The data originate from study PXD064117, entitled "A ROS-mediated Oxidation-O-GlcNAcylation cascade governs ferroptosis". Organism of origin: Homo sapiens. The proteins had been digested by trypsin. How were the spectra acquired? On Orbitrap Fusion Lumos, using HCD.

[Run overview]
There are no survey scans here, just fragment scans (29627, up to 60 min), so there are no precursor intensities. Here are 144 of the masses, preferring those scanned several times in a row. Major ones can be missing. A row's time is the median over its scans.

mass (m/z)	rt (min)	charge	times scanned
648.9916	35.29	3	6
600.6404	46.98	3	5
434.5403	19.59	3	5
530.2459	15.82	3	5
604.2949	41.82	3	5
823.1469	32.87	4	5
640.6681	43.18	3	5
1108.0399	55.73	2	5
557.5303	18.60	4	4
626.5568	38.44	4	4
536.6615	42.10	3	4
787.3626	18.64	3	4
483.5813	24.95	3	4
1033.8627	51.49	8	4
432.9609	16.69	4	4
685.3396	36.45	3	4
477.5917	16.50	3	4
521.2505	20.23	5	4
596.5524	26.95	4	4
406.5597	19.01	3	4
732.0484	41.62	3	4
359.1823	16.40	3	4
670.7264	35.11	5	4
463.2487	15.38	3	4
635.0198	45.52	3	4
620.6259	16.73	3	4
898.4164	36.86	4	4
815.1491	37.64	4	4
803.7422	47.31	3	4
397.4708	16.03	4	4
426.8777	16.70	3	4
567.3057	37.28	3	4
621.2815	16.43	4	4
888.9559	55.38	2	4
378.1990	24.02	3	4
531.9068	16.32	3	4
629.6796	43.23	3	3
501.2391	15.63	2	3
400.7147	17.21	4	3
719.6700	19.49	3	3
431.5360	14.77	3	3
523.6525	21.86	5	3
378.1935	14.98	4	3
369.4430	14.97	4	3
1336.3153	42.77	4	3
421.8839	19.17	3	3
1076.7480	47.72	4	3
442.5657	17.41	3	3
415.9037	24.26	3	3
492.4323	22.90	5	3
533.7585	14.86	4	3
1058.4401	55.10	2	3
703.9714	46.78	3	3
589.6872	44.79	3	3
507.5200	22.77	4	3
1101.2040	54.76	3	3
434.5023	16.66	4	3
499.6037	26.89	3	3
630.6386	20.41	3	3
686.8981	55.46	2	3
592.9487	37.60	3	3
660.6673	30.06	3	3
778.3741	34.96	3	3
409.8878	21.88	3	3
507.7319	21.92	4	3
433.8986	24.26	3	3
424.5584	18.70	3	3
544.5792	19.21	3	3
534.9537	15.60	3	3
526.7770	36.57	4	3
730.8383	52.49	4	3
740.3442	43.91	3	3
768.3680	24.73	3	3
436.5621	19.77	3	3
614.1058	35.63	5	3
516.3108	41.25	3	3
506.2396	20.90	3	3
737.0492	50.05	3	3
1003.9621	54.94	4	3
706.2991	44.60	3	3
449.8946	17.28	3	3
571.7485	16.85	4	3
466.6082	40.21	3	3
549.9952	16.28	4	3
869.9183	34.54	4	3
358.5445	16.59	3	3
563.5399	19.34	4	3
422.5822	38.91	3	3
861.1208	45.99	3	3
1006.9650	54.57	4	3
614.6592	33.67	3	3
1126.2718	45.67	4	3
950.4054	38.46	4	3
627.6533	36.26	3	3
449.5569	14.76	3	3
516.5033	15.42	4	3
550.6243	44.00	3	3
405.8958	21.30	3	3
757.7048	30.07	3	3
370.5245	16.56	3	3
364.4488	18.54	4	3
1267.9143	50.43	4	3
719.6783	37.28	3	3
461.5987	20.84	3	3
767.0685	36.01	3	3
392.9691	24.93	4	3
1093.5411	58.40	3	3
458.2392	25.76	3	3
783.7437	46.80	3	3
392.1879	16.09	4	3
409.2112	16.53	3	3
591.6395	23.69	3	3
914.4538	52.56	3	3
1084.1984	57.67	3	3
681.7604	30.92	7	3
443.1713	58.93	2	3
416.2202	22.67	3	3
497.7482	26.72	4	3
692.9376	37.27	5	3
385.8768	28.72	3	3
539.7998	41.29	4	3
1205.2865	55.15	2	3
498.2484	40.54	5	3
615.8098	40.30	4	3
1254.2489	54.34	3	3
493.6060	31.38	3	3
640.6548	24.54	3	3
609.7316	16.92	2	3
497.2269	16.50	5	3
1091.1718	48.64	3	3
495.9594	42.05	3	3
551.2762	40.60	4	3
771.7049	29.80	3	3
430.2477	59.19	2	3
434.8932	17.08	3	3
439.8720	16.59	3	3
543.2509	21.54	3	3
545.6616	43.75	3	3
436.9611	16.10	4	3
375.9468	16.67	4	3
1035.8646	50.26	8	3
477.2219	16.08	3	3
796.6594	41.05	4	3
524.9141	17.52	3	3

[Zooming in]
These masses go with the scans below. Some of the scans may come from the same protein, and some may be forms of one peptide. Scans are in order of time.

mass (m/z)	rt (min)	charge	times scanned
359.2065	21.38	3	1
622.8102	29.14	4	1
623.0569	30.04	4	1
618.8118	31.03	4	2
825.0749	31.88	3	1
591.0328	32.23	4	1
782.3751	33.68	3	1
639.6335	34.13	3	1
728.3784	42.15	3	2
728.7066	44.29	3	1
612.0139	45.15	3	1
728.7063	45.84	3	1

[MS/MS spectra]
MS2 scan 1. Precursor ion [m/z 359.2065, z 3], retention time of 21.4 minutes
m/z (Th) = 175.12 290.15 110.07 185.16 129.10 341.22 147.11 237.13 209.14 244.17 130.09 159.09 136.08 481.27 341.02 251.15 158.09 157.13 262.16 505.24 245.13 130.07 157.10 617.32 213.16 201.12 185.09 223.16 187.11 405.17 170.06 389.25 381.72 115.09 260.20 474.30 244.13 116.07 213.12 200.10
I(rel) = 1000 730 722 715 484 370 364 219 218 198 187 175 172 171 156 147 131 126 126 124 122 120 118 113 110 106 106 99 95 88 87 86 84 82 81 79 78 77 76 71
Likeliest peptide: HVKWPSPPK
ID confidence: 0.95
Protein: Unconventional myosin-Id (MYO1D, O94832)
Peak assignments:
  110.07 imm. H
  129.10 y1-H2O
  130.09 y1-NH3
  147.11 y1
  159.09 imm. W
  209.14 a2
  237.13 b2
  244.17 y2
  341.22 y3

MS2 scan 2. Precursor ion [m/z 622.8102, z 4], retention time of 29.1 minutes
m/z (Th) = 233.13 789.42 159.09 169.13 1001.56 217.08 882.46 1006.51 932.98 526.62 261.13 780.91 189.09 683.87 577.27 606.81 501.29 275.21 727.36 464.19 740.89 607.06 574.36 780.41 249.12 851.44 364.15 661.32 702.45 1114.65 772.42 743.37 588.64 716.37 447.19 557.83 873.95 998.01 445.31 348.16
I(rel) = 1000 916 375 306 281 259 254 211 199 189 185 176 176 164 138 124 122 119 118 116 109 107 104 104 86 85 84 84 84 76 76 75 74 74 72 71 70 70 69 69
Likeliest peptide: M(+15.99)ISEFTWPNHDLPSDKEAVKK
ID confidence: 0.99
Protein: Unconventional myosin-Id (MYO1D, O94832)
Peak assignments:
  159.09 imm. W
  189.09 int SE-CO
  217.08 int SE
  233.13 a2
  249.12 int FT
  261.13 b2
  275.21 y2
  348.16 b3
  364.15 int SEF
  445.31 y4
  464.19 int PNHD
  501.29 y9++
  526.62 y14+++
  557.83 y10++
  574.36 y5
  577.27 int PNHDL
  588.64 y15+++
  606.81 precursor-CH4SO++++
  607.06 precursor-CH4SO++++ iso1
  661.32 b6-CH4SO
  683.87 y12++
  702.45 y6
  740.89 y13++
  743.37 y19+++
  780.41 y14-H2O++
  780.91 y14-NH3++
  789.42 y14++
  873.95 y15-NH3++
  882.46 y15++
  932.98 y16++
  998.01 y17-NH3++
  1001.56 y9
  1006.51 y17++
  1114.65 y10

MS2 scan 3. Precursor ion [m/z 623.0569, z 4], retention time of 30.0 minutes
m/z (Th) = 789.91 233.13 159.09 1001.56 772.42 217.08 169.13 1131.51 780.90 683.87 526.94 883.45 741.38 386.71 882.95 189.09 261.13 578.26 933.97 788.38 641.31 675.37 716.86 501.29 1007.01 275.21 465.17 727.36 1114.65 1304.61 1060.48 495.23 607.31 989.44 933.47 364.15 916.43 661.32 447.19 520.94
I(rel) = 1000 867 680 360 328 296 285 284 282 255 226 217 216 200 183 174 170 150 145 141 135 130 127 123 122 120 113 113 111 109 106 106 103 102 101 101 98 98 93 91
Against scan 2, this peptide measures about 0.99 Da heavier. Recurring here: that scan's b2, y2, y9, y9++, y10 and y12++. Shifted by that mass, divided by the ion's charge: that scan's y13++ to 741.38, y14++ to 789.91, y14+++ to 526.94, y15++ to 882.95, y16++ to 933.47.
Likeliest peptide: M(+15.99)ISEFTWPN(+0.98)HDLPSDKEAVKK
ID confidence: 0.98
Protein: Unconventional myosin-Id (MYO1D, O94832)
Peak assignments:
  159.09 imm. W
  189.09 int SE-CO
  217.08 int SE
  233.13 a2
  261.13 b2
  275.21 y2
  364.15 int SEF
  465.17 int PN(+0.98)HD
  501.29 y9++
  526.94 y14+++
  578.26 int PN(+0.98)HDL
  661.32 b6-CH4SO
  683.87 y12++
  741.38 y13++
  780.90 y14-H2O++
  789.91 y14++
  882.95 y15++
  883.45 y15++ iso1
  933.47 y16++
  933.97 y16++ iso1
  1001.56 y9
  1007.01 y17++
  1114.65 y10

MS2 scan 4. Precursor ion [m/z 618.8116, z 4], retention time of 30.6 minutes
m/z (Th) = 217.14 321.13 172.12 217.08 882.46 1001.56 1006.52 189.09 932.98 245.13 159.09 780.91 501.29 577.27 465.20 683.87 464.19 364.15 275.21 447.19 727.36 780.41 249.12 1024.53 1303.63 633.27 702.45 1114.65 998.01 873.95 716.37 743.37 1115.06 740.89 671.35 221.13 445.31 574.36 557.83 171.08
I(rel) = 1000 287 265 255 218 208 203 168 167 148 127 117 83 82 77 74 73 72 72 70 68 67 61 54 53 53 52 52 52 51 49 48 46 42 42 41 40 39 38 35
Compared with scan 2, the neutral mass is about 15.99 Da lighter. The peaks in common include scan 2's y10, y10++, y12++, y13++, y15++, y16++, y17++ and y19+++. Shifted by that mass: that scan's b2 to 245.13.
Likeliest peptide: MISEFTWPNHDLPSDKEAVKK
ID confidence: 0.99
Protein: Unconventional myosin-Id (MYO1D, O94832)
Peak assignments:
  159.09 imm. W
  189.09 int SE-CO
  217.08 int SE
  217.14 a2
  221.13 int FT-CO
  245.13 b2
  249.12 int FT
  275.21 y2
  364.15 int SEF
  445.31 y4
  464.19 int PNHD
  465.20 int SEFT
  501.29 y9++
  557.83 y10++
  574.36 y5
  577.27 int PNHDL
  671.35 y17+++
  683.87 y12++
  702.45 y6
  740.89 y13++
  743.37 y19+++
  780.41 y14-H2O++
  780.91 y14-NH3++
  873.95 y15-NH3++
  882.46 y15++
  932.98 y16++
  998.01 y17-NH3++
  1001.56 y9
  1006.52 y17++
  1114.65 y10

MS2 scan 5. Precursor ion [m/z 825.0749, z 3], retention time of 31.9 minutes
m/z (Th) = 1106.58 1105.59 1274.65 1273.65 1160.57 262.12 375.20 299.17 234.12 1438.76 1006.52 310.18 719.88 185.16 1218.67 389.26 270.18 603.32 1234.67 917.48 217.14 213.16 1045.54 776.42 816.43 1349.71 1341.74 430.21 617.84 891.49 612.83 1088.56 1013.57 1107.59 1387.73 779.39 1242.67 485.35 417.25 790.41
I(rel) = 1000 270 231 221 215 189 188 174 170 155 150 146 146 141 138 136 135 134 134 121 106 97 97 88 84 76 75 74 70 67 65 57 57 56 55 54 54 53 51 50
Likeliest peptide: not identified

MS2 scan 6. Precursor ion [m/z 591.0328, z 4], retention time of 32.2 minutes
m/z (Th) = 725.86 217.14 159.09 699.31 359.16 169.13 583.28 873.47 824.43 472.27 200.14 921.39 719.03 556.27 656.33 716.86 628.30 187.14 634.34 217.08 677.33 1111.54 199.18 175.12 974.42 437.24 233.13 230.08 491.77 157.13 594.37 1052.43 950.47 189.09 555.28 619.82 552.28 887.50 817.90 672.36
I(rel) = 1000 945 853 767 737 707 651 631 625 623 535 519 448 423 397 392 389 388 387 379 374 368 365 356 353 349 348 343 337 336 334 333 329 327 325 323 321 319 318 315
Against scan 3, the neutral mass is about 128.10 Da lighter. Shifted by that mass, divided by the ion's charge: scan 3's y9 to 873.47 (y8 here), y9++ to 437.24 (y8++ here), y12++ to 619.82 (y11++ here), y13++ to 677.33 (y12++ here), y14++ to 725.86 (y13++ here).
Likeliest peptide: M(+15.99)ISEFTWPN(+0.98)HDLPSDKEAVK
ID confidence: 0.55
Protein: Unconventional myosin-Id (MYO1D, O94832), if the peptide is right
Peak assignments:
  159.09 imm. W
  233.13 a2
  437.24 y8++
  619.82 y11++
  677.33 y12++
  716.86 y13-H2O++
  725.86 y13++
  873.47 y8

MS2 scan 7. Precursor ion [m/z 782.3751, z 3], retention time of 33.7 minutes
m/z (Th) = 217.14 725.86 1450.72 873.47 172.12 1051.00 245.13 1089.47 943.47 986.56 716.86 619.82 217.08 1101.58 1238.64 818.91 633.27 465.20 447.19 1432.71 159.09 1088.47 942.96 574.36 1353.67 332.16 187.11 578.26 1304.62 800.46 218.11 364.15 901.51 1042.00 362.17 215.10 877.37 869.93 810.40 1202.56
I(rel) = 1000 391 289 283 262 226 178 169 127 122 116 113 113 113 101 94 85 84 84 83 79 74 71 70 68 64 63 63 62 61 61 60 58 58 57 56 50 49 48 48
Relative to scan 4, this peptide measures about 127.11 Da lighter. Recurring here: scan 4's b2. Shifted by that mass, divided by the ion's charge: that scan's y15++ to 818.91 (y14++ here), y17++ to 942.96 (y16++ here).
Likeliest peptide: MISEFTWPN(+0.98)HDLPSDKEAVK
ID confidence: 0.99
Protein: Unconventional myosin-Id (MYO1D, O94832)
Peak assignments:
  159.09 imm. W
  217.08 int SE
  217.14 a2
  245.13 b2
  332.16 b3
  364.15 int SEF
  465.20 int SEFT
  574.36 y5
  578.26 int PN(+0.98)HDL
  619.82 y11++
  716.86 y13-H2O++
  725.86 y13++
  810.40 y14-NH3++
  818.91 y14++
  873.47 y8
  942.96 y16++
  943.47 y16++ iso1
  986.56 y9
  1042.00 y18-H2O++
  1051.00 y18++
  1089.47 b9-H2O
  1101.58 y10
  1238.64 y11
  1353.67 y12
  1432.71 y13-H2O
  1450.72 y13

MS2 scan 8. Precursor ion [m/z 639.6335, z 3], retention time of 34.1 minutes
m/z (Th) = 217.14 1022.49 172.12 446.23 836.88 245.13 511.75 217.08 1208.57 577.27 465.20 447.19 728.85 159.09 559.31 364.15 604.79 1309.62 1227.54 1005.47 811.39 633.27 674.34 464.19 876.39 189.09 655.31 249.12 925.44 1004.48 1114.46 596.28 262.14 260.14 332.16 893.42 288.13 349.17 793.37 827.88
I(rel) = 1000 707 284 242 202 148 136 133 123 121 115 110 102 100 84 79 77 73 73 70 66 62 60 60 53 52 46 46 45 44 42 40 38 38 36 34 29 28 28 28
Relative to scan 4, the neutral mass is about 555.34 Da lighter. Recurring here: that scan's b2. Shifted by that mass, divided by the ion's charge: scan 4's y9 to 446.23 (y4 here), y10 to 559.31 (y5 here), y15++ to 604.79 (y10++ here), y16++ to 655.31 (y11++ here), y17++ to 728.85 (y12++ here).
Likeliest peptide: MISEFTWPNHDLPSDK
ID confidence: 0.99
Protein: Unconventional myosin-Id (MYO1D, O94832)
Peak assignments:
  159.09 imm. W
  189.09 int SE-CO
  217.08 int SE
  217.14 a2
  245.13 b2
  249.12 int FT
  260.14 int TW-CO
  262.14 y2
  288.13 int TW
  332.16 b3
  349.17 y3
  364.15 int SEF
  446.23 y4
  464.19 int PNHD
  465.20 int SEFT
  511.75 y9++
  559.31 y5
  577.27 int PNHDL
  596.28 y10-NH3++
  604.79 y10++
  655.31 y11++
  674.34 y6
  728.85 y12++
  793.37 y13++
  811.39 y7
  827.88 y14-H2O++
  836.88 y14++
  893.42 y15++
  925.44 y8
  1004.48 y9-H2O
  1005.47 y9-NH3
  1022.49 y9
  1208.57 y10
  1309.62 y11

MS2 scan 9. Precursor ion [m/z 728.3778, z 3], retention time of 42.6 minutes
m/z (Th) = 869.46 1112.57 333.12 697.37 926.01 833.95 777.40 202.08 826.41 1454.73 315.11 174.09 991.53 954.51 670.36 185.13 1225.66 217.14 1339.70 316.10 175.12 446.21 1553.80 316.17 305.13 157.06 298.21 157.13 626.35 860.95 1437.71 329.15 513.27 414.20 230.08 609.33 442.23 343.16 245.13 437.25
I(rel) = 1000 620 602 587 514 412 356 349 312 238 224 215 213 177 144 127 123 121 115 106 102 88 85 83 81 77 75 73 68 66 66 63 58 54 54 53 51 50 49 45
Likeliest peptide: NSMIALVDNLASKEPYYVR
ID confidence: 0.99
Protein: Unconventional myosin-Id (MYO1D, O94832)
Peak assignments:
  157.13 int IA-CO
  174.09 a2
  175.12 y1
  185.13 int IA
  202.08 b2
  217.14 int MI-CO
  230.08 int DN
  245.13 int MI
  298.21 int IAL
  305.13 a3
  315.11 b3-H2O
  316.10 b3-NH3
  316.17 int MIA
  329.15 int VDN
  333.12 b3
  343.16 int DNL
  414.20 int DNLA
  437.25 y3
  442.23 int LVDN
  446.21 b4
  670.36 y11++
  697.37 y5
  777.40 y13++
  826.41 y6
  833.95 y14++
  860.95 y15-NH3++
  869.46 y15++
  926.01 y16++
  954.51 y7
  991.53 y17++
  1112.57 y9
  1225.66 y10
  1339.70 y11
  1437.71 y12-NH3
  1454.73 y12
  1553.80 y13

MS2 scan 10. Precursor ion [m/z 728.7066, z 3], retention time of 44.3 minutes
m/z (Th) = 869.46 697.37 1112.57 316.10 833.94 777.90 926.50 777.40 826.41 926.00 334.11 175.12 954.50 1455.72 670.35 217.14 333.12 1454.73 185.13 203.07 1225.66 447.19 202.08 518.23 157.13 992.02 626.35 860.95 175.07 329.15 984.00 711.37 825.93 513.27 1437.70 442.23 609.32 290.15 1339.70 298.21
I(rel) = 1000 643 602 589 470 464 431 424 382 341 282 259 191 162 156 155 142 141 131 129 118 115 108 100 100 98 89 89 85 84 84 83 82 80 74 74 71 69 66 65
Against scan 9, this peptide measures about 0.99 Da heavier. Shared peaks include scan 9's y10, y11, y11++, y12, y13++, y14++, y15++ and y16++. Shifted by that mass: scan 9's b2 to 203.07, b3 to 334.11, b4 to 447.19.
Likeliest peptide: N(+0.98)SMIALVDNLASKEPYYVR
ID confidence: 0.95
Protein: Unconventional myosin-Id (MYO1D, O94832)
Peak assignments:
  157.13 int IA-CO
  175.07 a2
  175.12 y1
  185.13 int IA
  203.07 b2
  298.21 int IAL
  316.10 b3-H2O
  329.15 int VDN
  334.11 b3
  442.23 int LVDN
  447.19 b4
  518.23 b5
  670.35 y11++
  697.37 y5
  777.40 y13++
  777.90 y13++ iso1
  826.41 y6
  833.94 y14++
  860.95 y15-NH3++
  869.46 y15++
  926.00 y16++
  926.50 y16++ iso1
  954.50 y7
  1112.57 y9
  1225.66 y10
  1339.70 y11
  1437.70 y12-NH3
  1454.73 y12
  1455.72 y12 iso1

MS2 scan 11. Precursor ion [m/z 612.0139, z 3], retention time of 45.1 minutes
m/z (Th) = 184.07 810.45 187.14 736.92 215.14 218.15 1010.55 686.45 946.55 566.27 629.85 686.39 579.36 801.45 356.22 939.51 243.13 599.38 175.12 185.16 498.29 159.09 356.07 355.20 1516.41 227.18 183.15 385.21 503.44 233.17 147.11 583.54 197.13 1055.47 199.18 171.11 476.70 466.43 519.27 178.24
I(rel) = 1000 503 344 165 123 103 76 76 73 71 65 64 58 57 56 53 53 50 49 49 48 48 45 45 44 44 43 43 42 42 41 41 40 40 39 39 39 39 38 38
Likeliest peptide: TLFTLEELRAQMLIR
ID confidence: 0.90
Protein: Unconventional myosin-Id (MYO1D, O94832)
Peak assignments:
  175.12 y1
  187.14 a2
  197.13 b2-H2O
  215.14 b2
  629.85 y10++
  686.39 y11++
  736.92 y12++
  801.45 y13-H2O++
  810.45 y13++

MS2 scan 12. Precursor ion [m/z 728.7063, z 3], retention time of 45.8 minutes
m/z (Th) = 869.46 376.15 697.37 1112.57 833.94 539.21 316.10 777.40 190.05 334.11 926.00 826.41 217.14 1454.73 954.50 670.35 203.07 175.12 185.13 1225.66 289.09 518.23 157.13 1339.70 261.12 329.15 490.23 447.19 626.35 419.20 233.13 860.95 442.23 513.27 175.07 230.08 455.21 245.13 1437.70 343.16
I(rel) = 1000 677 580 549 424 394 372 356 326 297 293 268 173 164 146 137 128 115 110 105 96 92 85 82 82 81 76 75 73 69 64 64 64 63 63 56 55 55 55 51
The same precursor as scan 10, but 2 min later. The peaks in common include scan 10's y10, y11, y11++, y12, y13++, y14++, y15++ and y16++.
Likeliest peptide: N(+0.98)SMIALVDNLASKEPYYVR
ID confidence: 0.95
Protein: Unconventional myosin-Id (MYO1D, O94832)
Peak assignments:
  157.13 int IA-CO
  175.07 a2
  175.12 y1
  185.13 int IA
  203.07 b2
  217.14 int MI-CO
  230.08 int DN
  233.13 int PY-CO
  245.13 int MI
  261.12 int PY
  316.10 b3-H2O
  329.15 int VDN
  334.11 b3
  343.16 int DNL
  419.20 a4
  442.23 int LVDN
  447.19 b4
  490.23 a5
  518.23 b5
  670.35 y11++
  697.37 y5
  777.40 y13++
  826.41 y6
  833.94 y14++
  860.95 y15-NH3++
  869.46 y15++
  926.00 y16++
  954.50 y7
  1112.57 y9
  1225.66 y10
  1339.70 y11
  1437.70 y12-NH3
  1454.73 y12

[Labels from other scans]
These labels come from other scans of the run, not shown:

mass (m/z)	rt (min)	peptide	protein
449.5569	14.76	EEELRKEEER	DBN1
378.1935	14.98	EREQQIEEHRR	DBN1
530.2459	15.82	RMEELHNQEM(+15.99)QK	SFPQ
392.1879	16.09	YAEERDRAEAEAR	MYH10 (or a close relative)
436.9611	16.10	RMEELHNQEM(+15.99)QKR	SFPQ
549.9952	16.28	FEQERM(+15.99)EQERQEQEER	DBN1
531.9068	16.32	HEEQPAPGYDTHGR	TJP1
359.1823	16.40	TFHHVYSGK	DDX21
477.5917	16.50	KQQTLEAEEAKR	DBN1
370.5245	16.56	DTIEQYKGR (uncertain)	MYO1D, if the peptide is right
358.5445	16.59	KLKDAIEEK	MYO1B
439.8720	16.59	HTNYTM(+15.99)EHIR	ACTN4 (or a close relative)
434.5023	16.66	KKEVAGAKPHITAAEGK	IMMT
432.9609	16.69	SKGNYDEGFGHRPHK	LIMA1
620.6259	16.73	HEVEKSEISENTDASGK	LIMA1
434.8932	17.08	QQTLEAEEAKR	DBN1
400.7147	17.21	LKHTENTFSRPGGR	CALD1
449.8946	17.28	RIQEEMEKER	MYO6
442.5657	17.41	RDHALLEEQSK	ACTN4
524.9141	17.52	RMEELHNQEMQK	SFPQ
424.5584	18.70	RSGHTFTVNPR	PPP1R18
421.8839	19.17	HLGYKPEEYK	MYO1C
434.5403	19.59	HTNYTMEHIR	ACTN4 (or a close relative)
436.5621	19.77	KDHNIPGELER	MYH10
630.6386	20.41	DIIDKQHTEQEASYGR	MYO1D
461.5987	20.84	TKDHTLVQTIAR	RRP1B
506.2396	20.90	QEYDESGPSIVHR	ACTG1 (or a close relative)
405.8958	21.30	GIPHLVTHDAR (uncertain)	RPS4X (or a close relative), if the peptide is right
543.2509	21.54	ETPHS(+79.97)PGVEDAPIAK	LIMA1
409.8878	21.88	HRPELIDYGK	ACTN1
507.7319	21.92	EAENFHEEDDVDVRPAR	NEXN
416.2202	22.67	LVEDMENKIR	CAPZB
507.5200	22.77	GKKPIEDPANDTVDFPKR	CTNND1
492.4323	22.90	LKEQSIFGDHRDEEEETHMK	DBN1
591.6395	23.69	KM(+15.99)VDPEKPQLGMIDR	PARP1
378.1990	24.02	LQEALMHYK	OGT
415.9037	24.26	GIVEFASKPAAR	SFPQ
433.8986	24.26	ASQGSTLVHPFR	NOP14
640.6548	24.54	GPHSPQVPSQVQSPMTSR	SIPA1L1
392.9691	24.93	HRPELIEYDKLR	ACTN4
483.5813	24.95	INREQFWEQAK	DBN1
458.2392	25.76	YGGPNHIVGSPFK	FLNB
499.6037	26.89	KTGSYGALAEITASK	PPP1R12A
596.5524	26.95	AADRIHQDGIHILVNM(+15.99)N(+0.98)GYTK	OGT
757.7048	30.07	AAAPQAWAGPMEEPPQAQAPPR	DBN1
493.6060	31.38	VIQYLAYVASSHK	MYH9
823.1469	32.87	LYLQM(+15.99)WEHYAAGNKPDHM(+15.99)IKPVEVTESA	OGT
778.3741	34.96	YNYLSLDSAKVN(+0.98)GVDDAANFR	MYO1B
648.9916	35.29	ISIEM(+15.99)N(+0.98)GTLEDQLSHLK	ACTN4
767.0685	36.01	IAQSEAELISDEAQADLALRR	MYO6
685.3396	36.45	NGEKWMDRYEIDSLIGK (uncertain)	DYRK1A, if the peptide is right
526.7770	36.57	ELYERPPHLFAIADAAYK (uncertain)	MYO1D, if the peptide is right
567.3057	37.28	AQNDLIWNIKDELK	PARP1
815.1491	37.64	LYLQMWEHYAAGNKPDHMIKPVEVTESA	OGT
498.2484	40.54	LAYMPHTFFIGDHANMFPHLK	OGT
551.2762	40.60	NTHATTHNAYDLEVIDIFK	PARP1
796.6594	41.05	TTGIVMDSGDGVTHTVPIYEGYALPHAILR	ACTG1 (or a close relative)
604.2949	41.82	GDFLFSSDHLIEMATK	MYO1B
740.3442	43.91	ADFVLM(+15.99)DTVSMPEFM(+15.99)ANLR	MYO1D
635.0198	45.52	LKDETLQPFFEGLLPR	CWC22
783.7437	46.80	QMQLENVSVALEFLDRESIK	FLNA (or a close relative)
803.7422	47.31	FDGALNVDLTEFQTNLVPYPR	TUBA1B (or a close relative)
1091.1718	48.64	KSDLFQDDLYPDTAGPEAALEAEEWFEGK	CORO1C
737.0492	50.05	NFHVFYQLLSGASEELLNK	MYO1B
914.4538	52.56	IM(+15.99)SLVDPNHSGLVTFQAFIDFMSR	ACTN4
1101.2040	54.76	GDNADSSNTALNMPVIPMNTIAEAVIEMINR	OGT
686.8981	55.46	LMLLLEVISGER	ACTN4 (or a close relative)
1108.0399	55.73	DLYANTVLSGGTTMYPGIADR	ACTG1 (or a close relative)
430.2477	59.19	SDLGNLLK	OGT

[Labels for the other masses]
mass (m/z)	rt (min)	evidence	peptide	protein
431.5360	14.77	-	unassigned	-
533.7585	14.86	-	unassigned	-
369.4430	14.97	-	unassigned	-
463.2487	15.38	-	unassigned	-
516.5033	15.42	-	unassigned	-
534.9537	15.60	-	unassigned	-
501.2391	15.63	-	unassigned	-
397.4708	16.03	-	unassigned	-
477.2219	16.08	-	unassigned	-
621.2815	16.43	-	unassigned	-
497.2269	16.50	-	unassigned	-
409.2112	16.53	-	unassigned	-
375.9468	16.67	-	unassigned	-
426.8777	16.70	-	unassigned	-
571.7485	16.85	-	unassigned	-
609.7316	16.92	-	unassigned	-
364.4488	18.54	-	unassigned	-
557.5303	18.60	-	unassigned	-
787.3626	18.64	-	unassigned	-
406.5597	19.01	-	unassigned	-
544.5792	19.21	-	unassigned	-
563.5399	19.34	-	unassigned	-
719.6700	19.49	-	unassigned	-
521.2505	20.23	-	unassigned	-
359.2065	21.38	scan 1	HVKWPSPPK	MYO1D
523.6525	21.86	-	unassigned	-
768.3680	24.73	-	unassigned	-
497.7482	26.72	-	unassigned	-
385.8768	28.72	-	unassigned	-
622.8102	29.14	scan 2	M(+15.99)ISEFTWPNHDLPSDKEAVKK	MYO1D
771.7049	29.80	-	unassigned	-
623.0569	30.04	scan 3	M(+15.99)ISEFTWPN(+0.98)HDLPSDKEAVKK	MYO1D
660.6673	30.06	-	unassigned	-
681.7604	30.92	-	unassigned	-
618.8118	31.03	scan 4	MISEFTWPNHDLPSDKEAVKK	MYO1D
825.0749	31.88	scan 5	unassigned	-
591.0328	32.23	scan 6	M(+15.99)ISEFTWPN(+0.98)HDLPSDKEAVK (uncertain)	MYO1D, if the peptide is right
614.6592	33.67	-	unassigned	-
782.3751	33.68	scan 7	MISEFTWPN(+0.98)HDLPSDKEAVK	MYO1D
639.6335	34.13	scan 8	MISEFTWPNHDLPSDK	MYO1D
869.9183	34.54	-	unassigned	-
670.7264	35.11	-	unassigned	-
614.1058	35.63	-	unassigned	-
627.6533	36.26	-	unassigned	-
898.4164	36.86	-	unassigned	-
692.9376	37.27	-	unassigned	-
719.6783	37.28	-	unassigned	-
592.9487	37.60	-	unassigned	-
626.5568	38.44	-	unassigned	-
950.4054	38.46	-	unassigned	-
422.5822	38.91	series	probably a PEG-type polymer or detergent, in a series with steps of C2H4O	-
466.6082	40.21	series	probably a PEG-type polymer or detergent, in a series with steps of C2H4O	-
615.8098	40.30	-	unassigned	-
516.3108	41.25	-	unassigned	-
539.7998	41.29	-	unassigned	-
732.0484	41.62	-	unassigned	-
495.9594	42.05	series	probably a PEG-type polymer or detergent, in a series with steps of C2H4O	-
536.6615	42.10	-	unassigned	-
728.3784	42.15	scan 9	NSMIALVDNLASKEPYYVR	MYO1D
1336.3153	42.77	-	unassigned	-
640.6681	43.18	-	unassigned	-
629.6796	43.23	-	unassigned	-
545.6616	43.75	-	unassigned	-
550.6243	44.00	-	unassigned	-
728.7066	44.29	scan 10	N(+0.98)SMIALVDNLASKEPYYVR	MYO1D
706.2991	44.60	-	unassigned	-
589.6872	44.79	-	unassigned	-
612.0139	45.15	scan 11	TLFTLEELRAQMLIR	MYO1D
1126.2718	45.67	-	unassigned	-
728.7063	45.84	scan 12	N(+0.98)SMIALVDNLASKEPYYVR	MYO1D
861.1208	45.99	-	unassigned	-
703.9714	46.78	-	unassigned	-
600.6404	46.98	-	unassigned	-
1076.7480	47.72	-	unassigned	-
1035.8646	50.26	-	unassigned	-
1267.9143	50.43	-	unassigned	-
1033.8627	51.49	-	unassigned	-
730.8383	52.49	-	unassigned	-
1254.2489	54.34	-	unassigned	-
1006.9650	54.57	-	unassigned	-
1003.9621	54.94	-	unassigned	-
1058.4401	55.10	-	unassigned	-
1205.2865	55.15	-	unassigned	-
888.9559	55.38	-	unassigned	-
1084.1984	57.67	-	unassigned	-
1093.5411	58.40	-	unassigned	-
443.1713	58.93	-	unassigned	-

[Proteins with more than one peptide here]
- Scans 1, 2, 3, 4, 7, 8, 9, 10, 11 and 12: 6 peptides of Unconventional myosin-Id (MYO1D, O94832). These scans cover residues 570-588, 641-661, 686-700 and 759-767 of its 1006 residues. Scan 6 may belong here too.